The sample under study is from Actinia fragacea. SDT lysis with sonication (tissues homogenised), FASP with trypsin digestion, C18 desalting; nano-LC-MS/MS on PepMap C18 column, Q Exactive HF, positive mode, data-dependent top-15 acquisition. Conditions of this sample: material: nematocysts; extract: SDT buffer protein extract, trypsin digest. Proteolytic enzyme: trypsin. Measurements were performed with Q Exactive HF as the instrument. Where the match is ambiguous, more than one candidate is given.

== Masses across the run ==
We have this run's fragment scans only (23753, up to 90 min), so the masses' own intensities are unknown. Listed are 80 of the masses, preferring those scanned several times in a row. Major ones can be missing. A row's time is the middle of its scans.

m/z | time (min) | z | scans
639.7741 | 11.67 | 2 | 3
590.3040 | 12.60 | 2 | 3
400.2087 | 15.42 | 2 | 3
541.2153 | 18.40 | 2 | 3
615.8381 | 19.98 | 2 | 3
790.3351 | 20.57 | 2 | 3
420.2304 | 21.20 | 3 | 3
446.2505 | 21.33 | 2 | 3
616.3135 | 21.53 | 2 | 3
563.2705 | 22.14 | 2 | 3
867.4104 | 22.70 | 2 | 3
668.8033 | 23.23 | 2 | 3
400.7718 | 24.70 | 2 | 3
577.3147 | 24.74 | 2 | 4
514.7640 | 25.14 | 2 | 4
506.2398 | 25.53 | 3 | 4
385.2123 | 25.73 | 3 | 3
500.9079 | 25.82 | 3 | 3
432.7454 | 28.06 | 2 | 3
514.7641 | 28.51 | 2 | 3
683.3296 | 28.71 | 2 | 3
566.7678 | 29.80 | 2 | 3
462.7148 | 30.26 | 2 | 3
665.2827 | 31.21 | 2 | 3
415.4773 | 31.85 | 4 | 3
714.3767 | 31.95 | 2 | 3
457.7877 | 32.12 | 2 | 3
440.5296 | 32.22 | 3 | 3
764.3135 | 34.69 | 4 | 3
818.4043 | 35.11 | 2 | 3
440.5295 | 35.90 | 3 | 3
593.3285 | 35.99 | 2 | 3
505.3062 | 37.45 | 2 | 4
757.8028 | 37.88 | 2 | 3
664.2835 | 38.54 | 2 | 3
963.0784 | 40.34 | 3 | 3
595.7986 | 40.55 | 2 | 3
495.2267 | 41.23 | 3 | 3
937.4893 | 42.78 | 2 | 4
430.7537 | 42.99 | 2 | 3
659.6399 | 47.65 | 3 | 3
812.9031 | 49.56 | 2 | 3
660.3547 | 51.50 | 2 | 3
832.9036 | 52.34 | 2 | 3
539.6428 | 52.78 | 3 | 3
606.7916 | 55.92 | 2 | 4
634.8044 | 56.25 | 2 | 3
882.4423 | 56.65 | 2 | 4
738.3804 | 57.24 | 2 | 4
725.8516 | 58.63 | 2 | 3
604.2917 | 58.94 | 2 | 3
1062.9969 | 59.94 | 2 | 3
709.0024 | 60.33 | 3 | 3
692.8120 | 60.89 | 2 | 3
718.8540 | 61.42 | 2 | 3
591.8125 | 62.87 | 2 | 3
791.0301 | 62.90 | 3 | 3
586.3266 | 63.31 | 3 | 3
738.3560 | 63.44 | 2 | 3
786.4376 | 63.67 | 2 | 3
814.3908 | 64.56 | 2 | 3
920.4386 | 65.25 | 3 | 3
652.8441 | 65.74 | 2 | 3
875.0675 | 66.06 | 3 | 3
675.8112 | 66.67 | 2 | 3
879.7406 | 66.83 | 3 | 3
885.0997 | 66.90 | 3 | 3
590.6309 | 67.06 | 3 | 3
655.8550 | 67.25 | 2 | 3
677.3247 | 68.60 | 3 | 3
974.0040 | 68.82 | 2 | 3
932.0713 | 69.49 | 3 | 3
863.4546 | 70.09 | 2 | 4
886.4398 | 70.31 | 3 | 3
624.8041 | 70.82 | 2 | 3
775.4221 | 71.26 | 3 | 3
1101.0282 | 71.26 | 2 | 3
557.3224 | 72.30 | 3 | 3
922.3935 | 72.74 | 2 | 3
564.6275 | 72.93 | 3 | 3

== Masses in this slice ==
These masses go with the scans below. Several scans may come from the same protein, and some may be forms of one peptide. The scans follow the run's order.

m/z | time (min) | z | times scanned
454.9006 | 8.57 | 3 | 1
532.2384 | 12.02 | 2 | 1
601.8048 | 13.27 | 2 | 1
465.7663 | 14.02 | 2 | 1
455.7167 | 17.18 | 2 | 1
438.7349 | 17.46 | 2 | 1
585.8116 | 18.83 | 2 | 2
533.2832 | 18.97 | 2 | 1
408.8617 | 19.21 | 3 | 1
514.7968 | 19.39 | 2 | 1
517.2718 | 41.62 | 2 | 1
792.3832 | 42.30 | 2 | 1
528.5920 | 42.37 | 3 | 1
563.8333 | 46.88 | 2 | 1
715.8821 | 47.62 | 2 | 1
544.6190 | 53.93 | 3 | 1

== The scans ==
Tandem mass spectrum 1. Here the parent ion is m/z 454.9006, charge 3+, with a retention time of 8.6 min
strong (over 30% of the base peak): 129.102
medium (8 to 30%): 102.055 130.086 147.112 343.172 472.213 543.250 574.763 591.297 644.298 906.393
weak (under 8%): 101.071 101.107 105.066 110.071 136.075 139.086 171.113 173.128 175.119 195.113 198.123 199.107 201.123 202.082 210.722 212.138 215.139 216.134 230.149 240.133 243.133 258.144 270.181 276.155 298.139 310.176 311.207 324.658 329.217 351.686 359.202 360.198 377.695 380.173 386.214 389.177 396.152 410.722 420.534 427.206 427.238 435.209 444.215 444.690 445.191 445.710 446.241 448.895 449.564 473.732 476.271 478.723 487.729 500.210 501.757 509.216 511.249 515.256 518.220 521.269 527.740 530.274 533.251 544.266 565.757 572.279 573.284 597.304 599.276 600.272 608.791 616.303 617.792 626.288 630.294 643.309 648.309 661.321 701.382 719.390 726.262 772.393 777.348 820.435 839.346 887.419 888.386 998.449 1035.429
Plausible peptides:
* RADEATKDSLEK (firm)
Source protein: Major antigen-like (LOC116302485, A0A6P8ILG1, Actinia tenebrosa)
Fragment assignments: 147.11: y1, 276.16: y2, 476.27: y4, 591.30: y5, 719.39: y6, 360.20: y6^2+, 820.44: y7, 410.72: y7^2+, 446.24: y8^2+, 343.17: b3, 472.21: b4, 543.25: b5, 644.30: b6, 772.39: b7, 887.42: b8, 444.22: b8^2+, 487.73: b9^2+, 544.27: b10^2+, 608.79: b11^2+, 129.10: y1-H2O, 130.09: y1-NH3, 258.14: y2-H2O, 573.28: y5-H2O, 701.38: y6-H2O, 351.69: y6-NH3^2+, 501.76: y9-H2O^2+, 626.29: b6-H2O, 377.70: b7-H2O^2+, 435.21: b8-H2O^2+, 478.72: b9-H2O^2+, 515.26: a5, 616.30: a6, 448.90: precursor-H2O^3+, 445.19: int(DSLE), 101.11: immonium K, 102.06: immonium E
Probable co-eluting peptide: SKLEEEHSNYK (3+), giving 216.13: b2, 310.18: y2, 329.22: b3, 511.25: y4, 648.31: y5, 777.35: y6, 906.39: y7, 1035.43: y8

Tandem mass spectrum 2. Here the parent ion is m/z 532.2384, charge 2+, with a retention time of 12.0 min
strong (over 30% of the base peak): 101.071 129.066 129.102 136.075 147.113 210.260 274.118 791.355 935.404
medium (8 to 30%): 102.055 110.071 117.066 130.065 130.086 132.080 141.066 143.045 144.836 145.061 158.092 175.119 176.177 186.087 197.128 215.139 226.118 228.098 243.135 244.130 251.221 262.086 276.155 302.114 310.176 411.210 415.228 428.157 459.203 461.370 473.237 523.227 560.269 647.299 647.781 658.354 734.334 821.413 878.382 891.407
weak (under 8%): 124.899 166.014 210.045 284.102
Plausible peptides:
* GAGSGSSSYYK (firm)
Source protein: Major antigen-like (LOC116302485, A0A6P8ILG1, Actinia tenebrosa)
Fragment assignments: 147.11: y1, 310.18: y2, 473.24: y3, 560.27: y4, 647.30: y5, 734.33: y6, 791.36: y7, 878.38: y8, 935.40: y9, 129.07: b2, 186.09: b3, 129.10: y1-H2O, 130.09: y1-NH3, 459.20: y9-H2O^2+, 101.07: a2, 158.09: a3, 523.23: precursor-H2O^2+, 117.07: int(GS-CO), 145.06: int(GS), 136.08: immonium Y

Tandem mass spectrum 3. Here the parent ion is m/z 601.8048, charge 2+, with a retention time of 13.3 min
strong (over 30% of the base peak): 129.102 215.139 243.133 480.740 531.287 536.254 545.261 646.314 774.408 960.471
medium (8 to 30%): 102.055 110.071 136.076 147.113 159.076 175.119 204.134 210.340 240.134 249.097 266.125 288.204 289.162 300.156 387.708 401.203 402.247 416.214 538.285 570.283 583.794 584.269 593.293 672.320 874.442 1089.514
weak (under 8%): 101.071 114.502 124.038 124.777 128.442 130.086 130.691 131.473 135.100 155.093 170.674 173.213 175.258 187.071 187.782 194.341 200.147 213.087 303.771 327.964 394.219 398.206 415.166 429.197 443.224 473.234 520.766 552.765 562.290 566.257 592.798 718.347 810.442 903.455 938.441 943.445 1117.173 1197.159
Plausible peptides:
* LEGEKDEINR (firm)
Source protein: Major antigen-like (LOC116302485, A0A6P8ILG1, Actinia tenebrosa)
Fragment assignments: 175.12: y1, 289.16: y2, 402.25: y3, 531.29: y4, 646.31: y5, 774.41: y6, 387.71: y6^2+, 903.46: y7, 960.47: y8, 480.74: y8^2+, 1089.51: y9, 545.26: y9^2+, 243.13: b2, 300.16: b3, 429.20: b4, 672.32: b6, 443.22: y7-H2O^2+, 943.45: y8-NH3, 536.25: y9-H2O^2+, 215.14: a2, 401.20: a4, 592.80: precursor-H2O^2+, 593.29: precursor-NH3^2+, 159.08: int(EG-CO), 187.07: int(EG), 102.06: immonium E

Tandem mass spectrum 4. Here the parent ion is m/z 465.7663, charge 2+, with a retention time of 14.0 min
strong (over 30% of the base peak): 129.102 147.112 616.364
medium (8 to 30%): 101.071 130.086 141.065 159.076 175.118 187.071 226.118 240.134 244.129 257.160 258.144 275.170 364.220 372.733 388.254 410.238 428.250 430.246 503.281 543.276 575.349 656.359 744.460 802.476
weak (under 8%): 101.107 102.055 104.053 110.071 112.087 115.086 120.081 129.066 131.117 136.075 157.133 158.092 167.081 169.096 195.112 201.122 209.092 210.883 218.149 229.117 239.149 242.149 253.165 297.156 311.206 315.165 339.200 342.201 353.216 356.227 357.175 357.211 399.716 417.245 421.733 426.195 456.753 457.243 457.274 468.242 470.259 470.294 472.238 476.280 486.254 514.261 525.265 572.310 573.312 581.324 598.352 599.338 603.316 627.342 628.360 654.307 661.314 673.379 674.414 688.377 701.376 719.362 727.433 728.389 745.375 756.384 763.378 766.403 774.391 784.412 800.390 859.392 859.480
Plausible peptides:
* ADKLDLQK (firm)
Source protein: Major antigen-like (LOC116302485, A0A6P8ILG1, Actinia tenebrosa)
Fragment assignments: 147.11: y1, 275.17: y2, 388.25: y3, 503.28: y4, 616.36: y5, 744.46: y6, 372.73: y6^2+, 859.48: y7, 430.25: y7^2+, 187.07: b2, 315.17: b3, 428.25: b4, 543.28: b5, 656.36: b6, 784.41: b7, 129.10: y1-H2O, 130.09: y1-NH3, 257.16: y2-H2O, 258.14: y2-NH3, 486.25: y4-NH3, 598.35: y5-H2O, 599.34: y5-NH3, 727.43: y6-NH3, 364.22: y6-NH3^2+, 421.73: y7-NH3^2+, 297.16: b3-H2O, 410.24: b4-H2O, 525.27: b5-H2O, 766.40: b7-H2O, 159.08: a2, 628.36: a6, 201.12: int(LD-CO), 229.12: int(LD), 242.15: int(LQ), 244.13: int(DK), 342.20: int(LDL), 357.18: int(DLQ), 357.21: int(DKL), 470.26: int(LDLQ), 470.29: int(KLDL), 472.24: int(DKLD), 101.07: immonium Q, 101.11: immonium K

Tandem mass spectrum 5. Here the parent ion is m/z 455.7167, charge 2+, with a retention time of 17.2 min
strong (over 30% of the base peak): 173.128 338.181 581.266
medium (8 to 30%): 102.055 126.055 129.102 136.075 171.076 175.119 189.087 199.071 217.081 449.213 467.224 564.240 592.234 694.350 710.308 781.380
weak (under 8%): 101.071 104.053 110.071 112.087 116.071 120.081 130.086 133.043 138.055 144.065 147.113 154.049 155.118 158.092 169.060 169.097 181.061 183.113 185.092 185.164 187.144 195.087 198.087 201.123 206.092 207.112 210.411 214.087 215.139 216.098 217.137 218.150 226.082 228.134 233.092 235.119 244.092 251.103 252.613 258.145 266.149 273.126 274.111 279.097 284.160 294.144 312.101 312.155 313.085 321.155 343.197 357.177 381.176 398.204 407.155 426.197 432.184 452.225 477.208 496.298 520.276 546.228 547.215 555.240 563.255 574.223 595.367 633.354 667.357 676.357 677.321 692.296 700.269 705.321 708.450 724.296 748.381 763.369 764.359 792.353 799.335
Plausible peptides:
* ESINEYR (firm)
Source protein: Major antigen-like (LOC116302485, A0A6P8ILG1, Actinia tenebrosa)
Fragment assignments: 175.12: y1, 338.18: y2, 467.22: y3, 581.27: y4, 694.35: y5, 781.38: y6, 217.08: b2, 158.09: y1-NH3, 321.16: y2-NH3, 449.21: y3-H2O, 563.26: y4-H2O, 564.24: y4-NH3, 677.32: y5-NH3, 763.37: y6-H2O, 764.36: y6-NH3, 199.07: b2-H2O, 312.16: b3-H2O, 426.20: b4-H2O, 555.24: b5-H2O, 102.06: a1, 189.09: a2, 173.13: int(SI-CO), 183.11: int(SI-H2O), 201.12: int(SI), 216.10: int(NE-CO), 226.08: int(NE-H2O), 228.13: int(IN), 244.09: int(NE), 357.18: int(INE), 407.16: int(NEY), 112.09: immonium R-NH3, 136.08: immonium Y

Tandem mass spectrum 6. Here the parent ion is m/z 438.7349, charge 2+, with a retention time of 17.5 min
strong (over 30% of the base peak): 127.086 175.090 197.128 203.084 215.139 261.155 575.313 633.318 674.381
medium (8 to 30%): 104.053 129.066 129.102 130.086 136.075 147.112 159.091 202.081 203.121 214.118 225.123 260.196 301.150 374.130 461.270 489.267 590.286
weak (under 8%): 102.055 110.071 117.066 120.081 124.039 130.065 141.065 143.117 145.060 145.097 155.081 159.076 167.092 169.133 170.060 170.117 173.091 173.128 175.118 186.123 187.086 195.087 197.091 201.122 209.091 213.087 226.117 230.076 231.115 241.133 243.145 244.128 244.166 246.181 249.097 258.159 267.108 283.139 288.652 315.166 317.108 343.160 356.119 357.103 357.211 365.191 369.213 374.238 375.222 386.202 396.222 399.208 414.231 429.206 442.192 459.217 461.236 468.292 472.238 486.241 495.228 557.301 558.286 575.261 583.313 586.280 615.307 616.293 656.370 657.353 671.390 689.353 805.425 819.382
Plausible peptides:
* AMVNSLNK (firm)
Source protein: Major antigen-like (LOC116302485, A0A6P8ILG1, Actinia tenebrosa)
Fragment assignments: 147.11: y1, 261.16: y2, 374.24: y3, 461.27: y4, 575.31: y5, 674.38: y6, 805.43: y7, 203.08: b2, 129.10: y1-H2O, 130.09: y1-NH3, 243.15: y2-H2O, 244.13: y2-NH3, 357.21: y3-NH3, 557.30: y5-H2O, 558.29: y5-NH3, 656.37: y6-H2O, 657.35: y6-NH3, 175.09: a2, 283.14: int(VNS-H2O), 301.15: int(VNS), 315.17: int(NSL), 414.23: int(VNSL), 429.21: int(NSLN), 104.05: immonium M

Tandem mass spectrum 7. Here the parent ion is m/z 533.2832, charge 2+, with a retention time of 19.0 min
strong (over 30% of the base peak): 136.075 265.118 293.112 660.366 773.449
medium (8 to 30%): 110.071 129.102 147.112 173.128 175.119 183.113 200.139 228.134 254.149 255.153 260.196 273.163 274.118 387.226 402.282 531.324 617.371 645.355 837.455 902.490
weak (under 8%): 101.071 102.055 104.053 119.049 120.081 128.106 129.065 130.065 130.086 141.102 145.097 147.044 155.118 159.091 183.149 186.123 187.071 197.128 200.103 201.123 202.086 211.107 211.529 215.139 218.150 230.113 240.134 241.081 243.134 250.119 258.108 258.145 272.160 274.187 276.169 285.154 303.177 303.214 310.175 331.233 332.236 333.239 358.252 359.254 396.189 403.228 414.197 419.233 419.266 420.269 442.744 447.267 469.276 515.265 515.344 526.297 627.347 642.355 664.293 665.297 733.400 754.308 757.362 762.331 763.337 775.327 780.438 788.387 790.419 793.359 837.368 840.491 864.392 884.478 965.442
Plausible peptides:
* YEIEEVRK (firm)
Source protein: Major antigen-like (LOC116302485, A0A6P8ILG1, Actinia tenebrosa)
Fragment assignments: 147.11: y1, 303.21: y2, 402.28: y3, 531.32: y4, 660.37: y5, 773.45: y6, 387.23: y6^2+, 902.49: y7, 293.11: b2, 129.10: y1-H2O, 130.09: y1-NH3, 642.36: y5-H2O, 884.48: y7-H2O, 442.74: y7-H2O^2+, 265.12: a2, 215.14: int(EI-CO), 243.13: int(EI), 102.06: immonium E, 136.08: immonium Y

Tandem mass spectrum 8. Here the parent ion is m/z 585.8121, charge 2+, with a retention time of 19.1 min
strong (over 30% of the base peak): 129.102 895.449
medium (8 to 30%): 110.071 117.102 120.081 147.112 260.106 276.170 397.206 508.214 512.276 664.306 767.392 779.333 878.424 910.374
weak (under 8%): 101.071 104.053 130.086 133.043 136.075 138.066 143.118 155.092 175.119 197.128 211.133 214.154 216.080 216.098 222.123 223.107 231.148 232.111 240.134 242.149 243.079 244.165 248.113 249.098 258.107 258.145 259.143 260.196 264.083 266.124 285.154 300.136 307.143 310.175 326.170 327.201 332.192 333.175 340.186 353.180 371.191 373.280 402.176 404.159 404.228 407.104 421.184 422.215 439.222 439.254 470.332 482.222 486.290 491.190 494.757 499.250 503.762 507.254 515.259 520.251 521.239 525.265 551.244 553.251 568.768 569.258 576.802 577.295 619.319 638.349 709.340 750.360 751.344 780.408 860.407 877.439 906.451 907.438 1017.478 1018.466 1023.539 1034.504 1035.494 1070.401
Plausible peptides:
* FKQELQSYK (firm)
Source protein: Major antigen-like (LOC116302485, A0A6P8ILG1, Actinia tenebrosa)
Fragment assignments: 147.11: y1, 310.18: y2, 397.21: y3, 525.27: y4, 638.35: y5, 767.39: y6, 895.45: y7, 1023.54: y8, 512.28: y8^2+, 276.17: b2, 404.23: b3, 129.10: y1-H2O, 130.09: y1-NH3, 507.25: y4-H2O, 750.36: y6-NH3, 877.44: y7-H2O, 878.42: y7-NH3, 439.22: y7-H2O^2+, 259.14: b2-NH3, 515.26: b4-H2O, 576.80: precursor-H2O^2+, 577.30: precursor-NH3^2+, 353.18: int(QEL-H2O), 371.19: int(QEL), 499.25: int(QELQ), 101.07: immonium Q, 120.08: immonium F, 136.08: immonium Y

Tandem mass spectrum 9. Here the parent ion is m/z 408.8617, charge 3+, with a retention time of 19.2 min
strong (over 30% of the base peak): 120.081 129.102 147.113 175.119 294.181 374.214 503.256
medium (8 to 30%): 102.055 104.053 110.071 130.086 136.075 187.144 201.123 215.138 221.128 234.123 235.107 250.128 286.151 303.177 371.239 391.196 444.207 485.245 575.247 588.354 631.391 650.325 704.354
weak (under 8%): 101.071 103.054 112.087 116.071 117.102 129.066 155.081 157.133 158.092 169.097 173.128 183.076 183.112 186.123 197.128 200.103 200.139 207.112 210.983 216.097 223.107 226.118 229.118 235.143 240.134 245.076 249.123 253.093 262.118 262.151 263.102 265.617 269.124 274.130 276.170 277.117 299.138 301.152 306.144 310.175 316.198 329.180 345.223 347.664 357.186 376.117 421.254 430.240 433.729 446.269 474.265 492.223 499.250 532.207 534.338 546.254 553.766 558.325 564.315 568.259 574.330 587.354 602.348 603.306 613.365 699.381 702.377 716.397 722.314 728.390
Plausible peptides:
* AKEDMFEAQR (firm)
Source protein: Major antigen-like (LOC116302485, A0A6P8ILG1, Actinia tenebrosa)
Fragment assignments: 175.12: y1, 303.18: y2, 374.21: y3, 503.26: y4, 650.33: y5, 200.14: b2, 329.18: b3, 444.21: b4, 575.25: b5, 722.31: b6, 158.09: y1-NH3, 286.15: y2-NH3, 357.19: y3-NH3, 485.25: y4-H2O, 568.26: y9-H2O^2+, 183.11: b2-NH3, 376.12: int(EDM), 101.07: immonium Q, 102.06: immonium E, 104.05: immonium M, 112.09: immonium R-NH3, 120.08: immonium F

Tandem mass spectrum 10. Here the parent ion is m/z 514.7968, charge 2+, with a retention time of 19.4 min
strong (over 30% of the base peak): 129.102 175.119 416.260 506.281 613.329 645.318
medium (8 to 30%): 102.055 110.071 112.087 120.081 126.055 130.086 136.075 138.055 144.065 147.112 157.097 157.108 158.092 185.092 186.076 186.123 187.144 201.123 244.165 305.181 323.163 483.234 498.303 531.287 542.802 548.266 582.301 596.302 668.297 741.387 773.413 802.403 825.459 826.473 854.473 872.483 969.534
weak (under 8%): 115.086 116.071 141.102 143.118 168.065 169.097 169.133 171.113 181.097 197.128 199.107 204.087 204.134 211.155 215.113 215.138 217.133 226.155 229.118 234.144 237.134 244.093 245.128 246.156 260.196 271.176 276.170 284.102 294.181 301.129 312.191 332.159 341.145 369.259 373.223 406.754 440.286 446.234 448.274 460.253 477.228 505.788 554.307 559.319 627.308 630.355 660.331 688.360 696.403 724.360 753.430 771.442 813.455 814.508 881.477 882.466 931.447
Plausible peptides:
* RVLEDQLR (firm)
Source protein: Major antigen-like (LOC116302485, A0A6P8ILG1, Actinia tenebrosa)
Fragment assignments: 175.12: y1, 416.26: y3, 531.29: y4, 660.33: y5, 773.41: y6, 872.48: y7, 369.26: b3, 498.30: b4, 613.33: b5, 741.39: b6, 854.47: b7, 157.11: y1-H2O, 158.09: y1-NH3, 271.18: y2-NH3, 596.30: b5-NH3, 724.36: b6-NH3, 826.47: a7, 505.79: precursor-H2O^2+, 506.28: precursor-NH3^2+, 102.06: immonium E, 112.09: immonium R-NH3

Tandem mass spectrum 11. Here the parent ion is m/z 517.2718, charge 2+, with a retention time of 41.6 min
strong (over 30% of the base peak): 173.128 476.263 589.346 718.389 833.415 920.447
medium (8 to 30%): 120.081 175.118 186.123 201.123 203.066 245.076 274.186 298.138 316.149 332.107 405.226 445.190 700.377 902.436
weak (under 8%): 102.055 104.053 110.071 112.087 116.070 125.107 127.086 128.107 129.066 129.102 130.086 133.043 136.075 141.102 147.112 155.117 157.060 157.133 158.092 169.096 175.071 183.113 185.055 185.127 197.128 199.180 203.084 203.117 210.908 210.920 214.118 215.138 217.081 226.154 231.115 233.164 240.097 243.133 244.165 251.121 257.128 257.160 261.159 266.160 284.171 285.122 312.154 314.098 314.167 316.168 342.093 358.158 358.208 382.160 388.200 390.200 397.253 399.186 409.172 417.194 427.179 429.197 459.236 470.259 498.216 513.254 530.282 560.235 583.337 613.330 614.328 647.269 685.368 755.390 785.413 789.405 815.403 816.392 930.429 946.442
Plausible peptides:
* LSDELAMVR (firm)
Source protein: Major antigen-like (LOC116302485, A0A6P8ILG1, Actinia tenebrosa)
Fragment assignments: 175.12: y1, 274.19: y2, 405.23: y3, 476.26: y4, 589.35: y5, 718.39: y6, 833.42: y7, 920.45: y8, 201.12: b2, 316.15: b3, 445.19: b4, 158.09: y1-NH3, 257.16: y2-NH3, 388.20: y3-NH3, 459.24: y4-NH3, 700.38: y6-H2O, 815.40: y7-H2O, 816.39: y7-NH3, 902.44: y8-H2O, 183.11: b2-H2O, 298.14: b3-H2O, 427.18: b4-H2O, 173.13: a2, 417.19: a4, 157.13: int(LA-CO), 175.07: int(SD-CO), 185.06: int(SD-H2O), 185.13: int(LA), 203.07: int(SD), 203.08: int(AM), 215.14: int(EL-CO), 217.08: int(DE-CO), 231.12: int(MV), 243.13: int(EL), 245.08: int(DE), 314.10: int(SDE-H2O), 314.17: int(ELA), 316.17: int(LAM), 332.11: int(SDE), 358.16: int(DEL), 429.20: int(DELA), 102.06: immonium E, 104.05: immonium M, 112.09: immonium R-NH3

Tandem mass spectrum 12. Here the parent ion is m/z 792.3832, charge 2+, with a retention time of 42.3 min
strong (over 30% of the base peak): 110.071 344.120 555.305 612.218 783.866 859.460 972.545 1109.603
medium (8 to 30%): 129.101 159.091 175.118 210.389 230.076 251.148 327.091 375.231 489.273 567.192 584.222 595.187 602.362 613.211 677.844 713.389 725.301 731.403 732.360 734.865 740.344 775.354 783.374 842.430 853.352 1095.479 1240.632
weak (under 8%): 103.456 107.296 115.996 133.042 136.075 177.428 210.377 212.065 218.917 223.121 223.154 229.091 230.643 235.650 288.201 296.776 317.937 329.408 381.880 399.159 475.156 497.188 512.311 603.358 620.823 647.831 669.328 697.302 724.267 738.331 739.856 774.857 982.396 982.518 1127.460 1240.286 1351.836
Plausible peptides:
* DNNMHIQELNSLR (firm)
Source protein: Major antigen-like (LOC116302485, A0A6P8ILG1, Actinia tenebrosa)
Fragment assignments: 175.12: y1, 288.20: y2, 375.23: y3, 489.27: y4, 602.36: y5, 731.40: y6, 859.46: y7, 972.55: y8, 1109.60: y9, 555.31: y9^2+, 1240.63: y10, 620.82: y10^2+, 677.84: y11^2+, 734.87: y12^2+, 230.08: b2, 344.12: b3, 475.16: b4, 612.22: b5, 725.30: b6, 853.35: b7, 982.40: b8, 1095.48: b9, 713.39: y6-H2O, 842.43: y7-NH3, 669.33: y11-NH3^2+, 212.07: b2-H2O, 327.09: b3-NH3, 595.19: b5-NH3, 584.22: a5, 697.30: a6, 783.37: precursor-H2O^2+, 783.87: precursor-NH3^2+, 223.15: int(HI-CO), 229.09: int(NN), 251.15: int(HI), 497.19: int(NNMH), 110.07: immonium H

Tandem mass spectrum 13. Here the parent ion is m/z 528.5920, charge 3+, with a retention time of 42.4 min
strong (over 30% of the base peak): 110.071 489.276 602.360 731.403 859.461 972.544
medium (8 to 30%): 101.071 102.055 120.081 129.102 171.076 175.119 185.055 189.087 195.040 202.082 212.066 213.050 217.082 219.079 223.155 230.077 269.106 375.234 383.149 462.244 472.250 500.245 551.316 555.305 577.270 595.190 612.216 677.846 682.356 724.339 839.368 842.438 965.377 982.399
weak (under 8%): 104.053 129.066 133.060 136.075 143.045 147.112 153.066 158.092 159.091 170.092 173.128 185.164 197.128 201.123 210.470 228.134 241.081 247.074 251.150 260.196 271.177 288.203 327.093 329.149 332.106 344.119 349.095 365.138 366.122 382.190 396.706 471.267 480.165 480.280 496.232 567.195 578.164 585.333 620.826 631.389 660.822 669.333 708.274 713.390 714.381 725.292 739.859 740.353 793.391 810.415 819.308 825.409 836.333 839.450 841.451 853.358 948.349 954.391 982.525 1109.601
The same neutral mass as scan 12, at another charge and at about the same time. The peaks in common include scan 12's y5, y6, y7, y8, y9, y9^2+, y10^2+ and y11^2+.
Plausible peptides:
* DNNMHIQELNSLR (firm)
Source protein: Major antigen-like (LOC116302485, A0A6P8ILG1, Actinia tenebrosa)
Fragment assignments: 175.12: y1, 288.20: y2, 375.23: y3, 489.28: y4, 602.36: y5, 731.40: y6, 859.46: y7, 972.54: y8, 1109.60: y9, 555.31: y9^2+, 620.83: y10^2+, 677.85: y11^2+, 230.08: b2, 344.12: b3, 612.22: b5, 853.36: b7, 982.40: b8, 158.09: y1-NH3, 271.18: y2-NH3, 471.27: y4-H2O, 472.25: y4-NH3, 585.33: y5-NH3, 713.39: y6-H2O, 714.38: y6-NH3, 841.45: y7-H2O, 842.44: y7-NH3, 669.33: y11-NH3^2+, 212.07: b2-H2O, 213.05: b2-NH3, 327.09: b3-NH3, 595.19: b5-NH3, 708.27: b6-NH3, 836.33: b7-NH3, 965.38: b8-NH3, 202.08: a2, 173.13: int(SL-CO), 201.12: int(SL), 223.16: int(HI-CO), 228.13: int(LN), 251.15: int(HI), 269.11: int(MH), 382.19: int(MHI), 383.15: int(NMH), 496.23: int(NMHI), 101.07: immonium Q, 102.06: immonium E, 104.05: immonium M, 110.07: immonium H

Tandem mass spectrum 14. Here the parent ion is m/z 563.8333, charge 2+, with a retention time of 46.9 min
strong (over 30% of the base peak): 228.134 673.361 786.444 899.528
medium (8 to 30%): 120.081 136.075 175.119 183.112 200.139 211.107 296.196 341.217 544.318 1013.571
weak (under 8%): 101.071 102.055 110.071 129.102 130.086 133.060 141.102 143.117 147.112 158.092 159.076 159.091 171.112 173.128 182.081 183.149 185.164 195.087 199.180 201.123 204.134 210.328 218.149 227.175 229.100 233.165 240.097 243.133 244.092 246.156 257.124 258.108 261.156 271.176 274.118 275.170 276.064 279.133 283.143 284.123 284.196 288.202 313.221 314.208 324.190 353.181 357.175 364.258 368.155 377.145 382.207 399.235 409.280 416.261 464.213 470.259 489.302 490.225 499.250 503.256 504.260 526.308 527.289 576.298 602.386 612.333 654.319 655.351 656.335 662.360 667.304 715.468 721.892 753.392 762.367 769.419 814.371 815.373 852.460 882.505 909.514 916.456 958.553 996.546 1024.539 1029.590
Plausible peptides:
* INILEQQIR (firm)
Source protein: Major antigen-like (LOC116302485, A0A6P8ILG1, Actinia tenebrosa)
Fragment assignments: 175.12: y1, 288.20: y2, 416.26: y3, 544.32: y4, 673.36: y5, 786.44: y6, 899.53: y7, 1013.57: y8, 228.13: b2, 341.22: b3, 158.09: y1-NH3, 271.18: y2-NH3, 399.24: y3-NH3, 526.31: y4-H2O, 527.29: y4-NH3, 655.35: y5-H2O, 656.34: y5-NH3, 769.42: y6-NH3, 882.51: y7-NH3, 996.55: y8-NH3, 211.11: b2-NH3, 324.19: b3-NH3, 200.14: a2, 313.22: a3, 199.18: int(IL-CO), 227.18: int(IL), 240.10: int(EQ-H2O), 243.13: int(LE), 257.12: int(QQ), 258.11: int(EQ), 470.26: int(NILE), 499.25: int(LEQQ), 101.07: immonium Q, 102.06: immonium E

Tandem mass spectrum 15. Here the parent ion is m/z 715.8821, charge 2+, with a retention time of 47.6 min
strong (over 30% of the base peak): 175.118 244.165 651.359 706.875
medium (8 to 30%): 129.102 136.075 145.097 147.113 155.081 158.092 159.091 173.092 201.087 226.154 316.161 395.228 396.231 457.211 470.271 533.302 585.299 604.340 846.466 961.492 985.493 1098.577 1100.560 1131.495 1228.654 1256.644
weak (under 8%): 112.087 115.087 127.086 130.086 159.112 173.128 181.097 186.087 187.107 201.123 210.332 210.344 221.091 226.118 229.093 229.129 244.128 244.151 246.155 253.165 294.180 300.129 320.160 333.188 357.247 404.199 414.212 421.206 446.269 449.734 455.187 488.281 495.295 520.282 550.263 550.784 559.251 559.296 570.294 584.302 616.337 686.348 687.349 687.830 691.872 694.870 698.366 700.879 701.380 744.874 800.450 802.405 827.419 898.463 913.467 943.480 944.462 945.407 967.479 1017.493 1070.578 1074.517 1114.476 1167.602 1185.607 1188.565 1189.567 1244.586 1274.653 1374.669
Plausible peptides:
* EALRDEIASLSAR (firm)
Source protein: Major antigen-like (LOC116302485, A0A6P8ILG1, Actinia tenebrosa)
Fragment assignments: 175.12: y1, 246.16: y2, 333.19: y3, 446.27: y4, 533.30: y5, 604.34: y6, 846.47: y8, 961.49: y9, 559.30: y10^2+, 651.36: y12^2+, 201.09: b2, 470.27: b4, 585.30: b5, 827.42: b7, 414.21: b7^2+, 898.46: b8, 449.73: b8^2+, 985.49: b9, 1098.58: b10, 1185.61: b11, 1256.64: b12, 158.09: y1-NH3, 229.13: y2-NH3, 316.16: y3-NH3, 943.48: y9-H2O, 944.46: y9-NH3, 1100.56: y10-NH3, 550.78: y10-NH3^2+, 967.48: b9-H2O, 1167.60: b11-H2O, 584.30: b11-H2O^2+, 173.09: a2, 1070.58: a10, 1228.65: a12, 706.88: precursor-H2O^2+, 173.13: int(SL-CO), 201.12: int(SL), 112.09: immonium R-NH3

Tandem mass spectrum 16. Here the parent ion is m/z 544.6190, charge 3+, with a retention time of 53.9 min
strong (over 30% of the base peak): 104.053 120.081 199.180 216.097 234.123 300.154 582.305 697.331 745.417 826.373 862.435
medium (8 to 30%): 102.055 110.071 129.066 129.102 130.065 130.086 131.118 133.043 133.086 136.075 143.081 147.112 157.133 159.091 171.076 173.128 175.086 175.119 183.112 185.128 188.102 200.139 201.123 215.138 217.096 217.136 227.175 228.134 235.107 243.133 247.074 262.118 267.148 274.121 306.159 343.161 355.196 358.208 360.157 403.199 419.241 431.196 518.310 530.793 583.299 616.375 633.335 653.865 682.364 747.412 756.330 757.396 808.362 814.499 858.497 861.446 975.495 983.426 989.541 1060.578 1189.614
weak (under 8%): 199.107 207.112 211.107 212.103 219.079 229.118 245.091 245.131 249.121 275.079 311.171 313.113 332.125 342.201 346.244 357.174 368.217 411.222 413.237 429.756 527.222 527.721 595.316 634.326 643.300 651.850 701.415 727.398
Plausible peptides:
* NTNLEAMLEAAQKAK (firm)
Source protein: Major antigen-like (LOC116302485, A0A6P8ILG1, Actinia tenebrosa)
Fragment assignments: 147.11: y1, 346.24: y3, 616.38: y6, 745.42: y7, 858.50: y8, 429.76: y8^2+, 989.54: y9, 1060.58: y10, 530.79: y10^2+, 1189.61: y11, 595.32: y11^2+, 651.85: y12^2+, 216.10: b2, 643.30: b6, 129.10: y1-H2O, 130.09: y1-NH3, 200.14: y2-H2O, 201.12: y2-NH3, 313.11: b3-NH3, 756.33: b7-H2O, 188.10: a2, 102.06: immonium E, 104.05: immonium M

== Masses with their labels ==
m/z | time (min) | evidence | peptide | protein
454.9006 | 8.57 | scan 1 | RADEATKDSLEK | Major antigen-like (A0A6P8ILG1)
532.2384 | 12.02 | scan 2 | GAGSGSSSYYK | Major antigen-like (A0A6P8ILG1)
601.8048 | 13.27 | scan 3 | LEGEKDEINR | Major antigen-like (A0A6P8ILG1)
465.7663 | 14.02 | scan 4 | ADKLDLQK | Major antigen-like (A0A6P8ILG1)
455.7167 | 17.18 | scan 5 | ESINEYR | Major antigen-like (A0A6P8ILG1)
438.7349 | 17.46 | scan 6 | AMVNSLNK | Major antigen-like (A0A6P8ILG1)
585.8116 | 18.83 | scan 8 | FKQELQSYK | Major antigen-like (A0A6P8ILG1)
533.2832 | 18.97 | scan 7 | YEIEEVRK | Major antigen-like (A0A6P8ILG1)
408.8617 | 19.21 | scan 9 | AKEDMFEAQR | Major antigen-like (A0A6P8ILG1)
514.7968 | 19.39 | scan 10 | RVLEDQLR | Major antigen-like (A0A6P8ILG1)
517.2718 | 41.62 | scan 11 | LSDELAMVR | Major antigen-like (A0A6P8ILG1)
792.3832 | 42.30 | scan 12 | DNNMHIQELNSLR | Major antigen-like (A0A6P8ILG1)
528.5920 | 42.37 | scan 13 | DNNMHIQELNSLR | Major antigen-like (A0A6P8ILG1)
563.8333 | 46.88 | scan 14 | INILEQQIR | Major antigen-like (A0A6P8ILG1)
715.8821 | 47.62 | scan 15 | EALRDEIASLSAR | Major antigen-like (A0A6P8ILG1)
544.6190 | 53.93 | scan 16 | NTNLEAMLEAAQKAK | Major antigen-like (A0A6P8ILG1)

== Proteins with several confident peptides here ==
- Scans 1, 2, 3, 4, 5, 6, 7, 8, 9, 10, 11, 12, 13, 14, 15 and 16: 15 peptides of Major antigen-like (LOC116302485, A0A6P8ILG1, Actinia tenebrosa). These scans cover residues 23-33, 74-81, 102-109, 118-126, 155-162, 212-224, 283-289, 516-530, 732-743, 904-913, 1247-1255, 1277-1284, 1454-1462, 1741-1753 and 1836-1845 of its 2835 residues.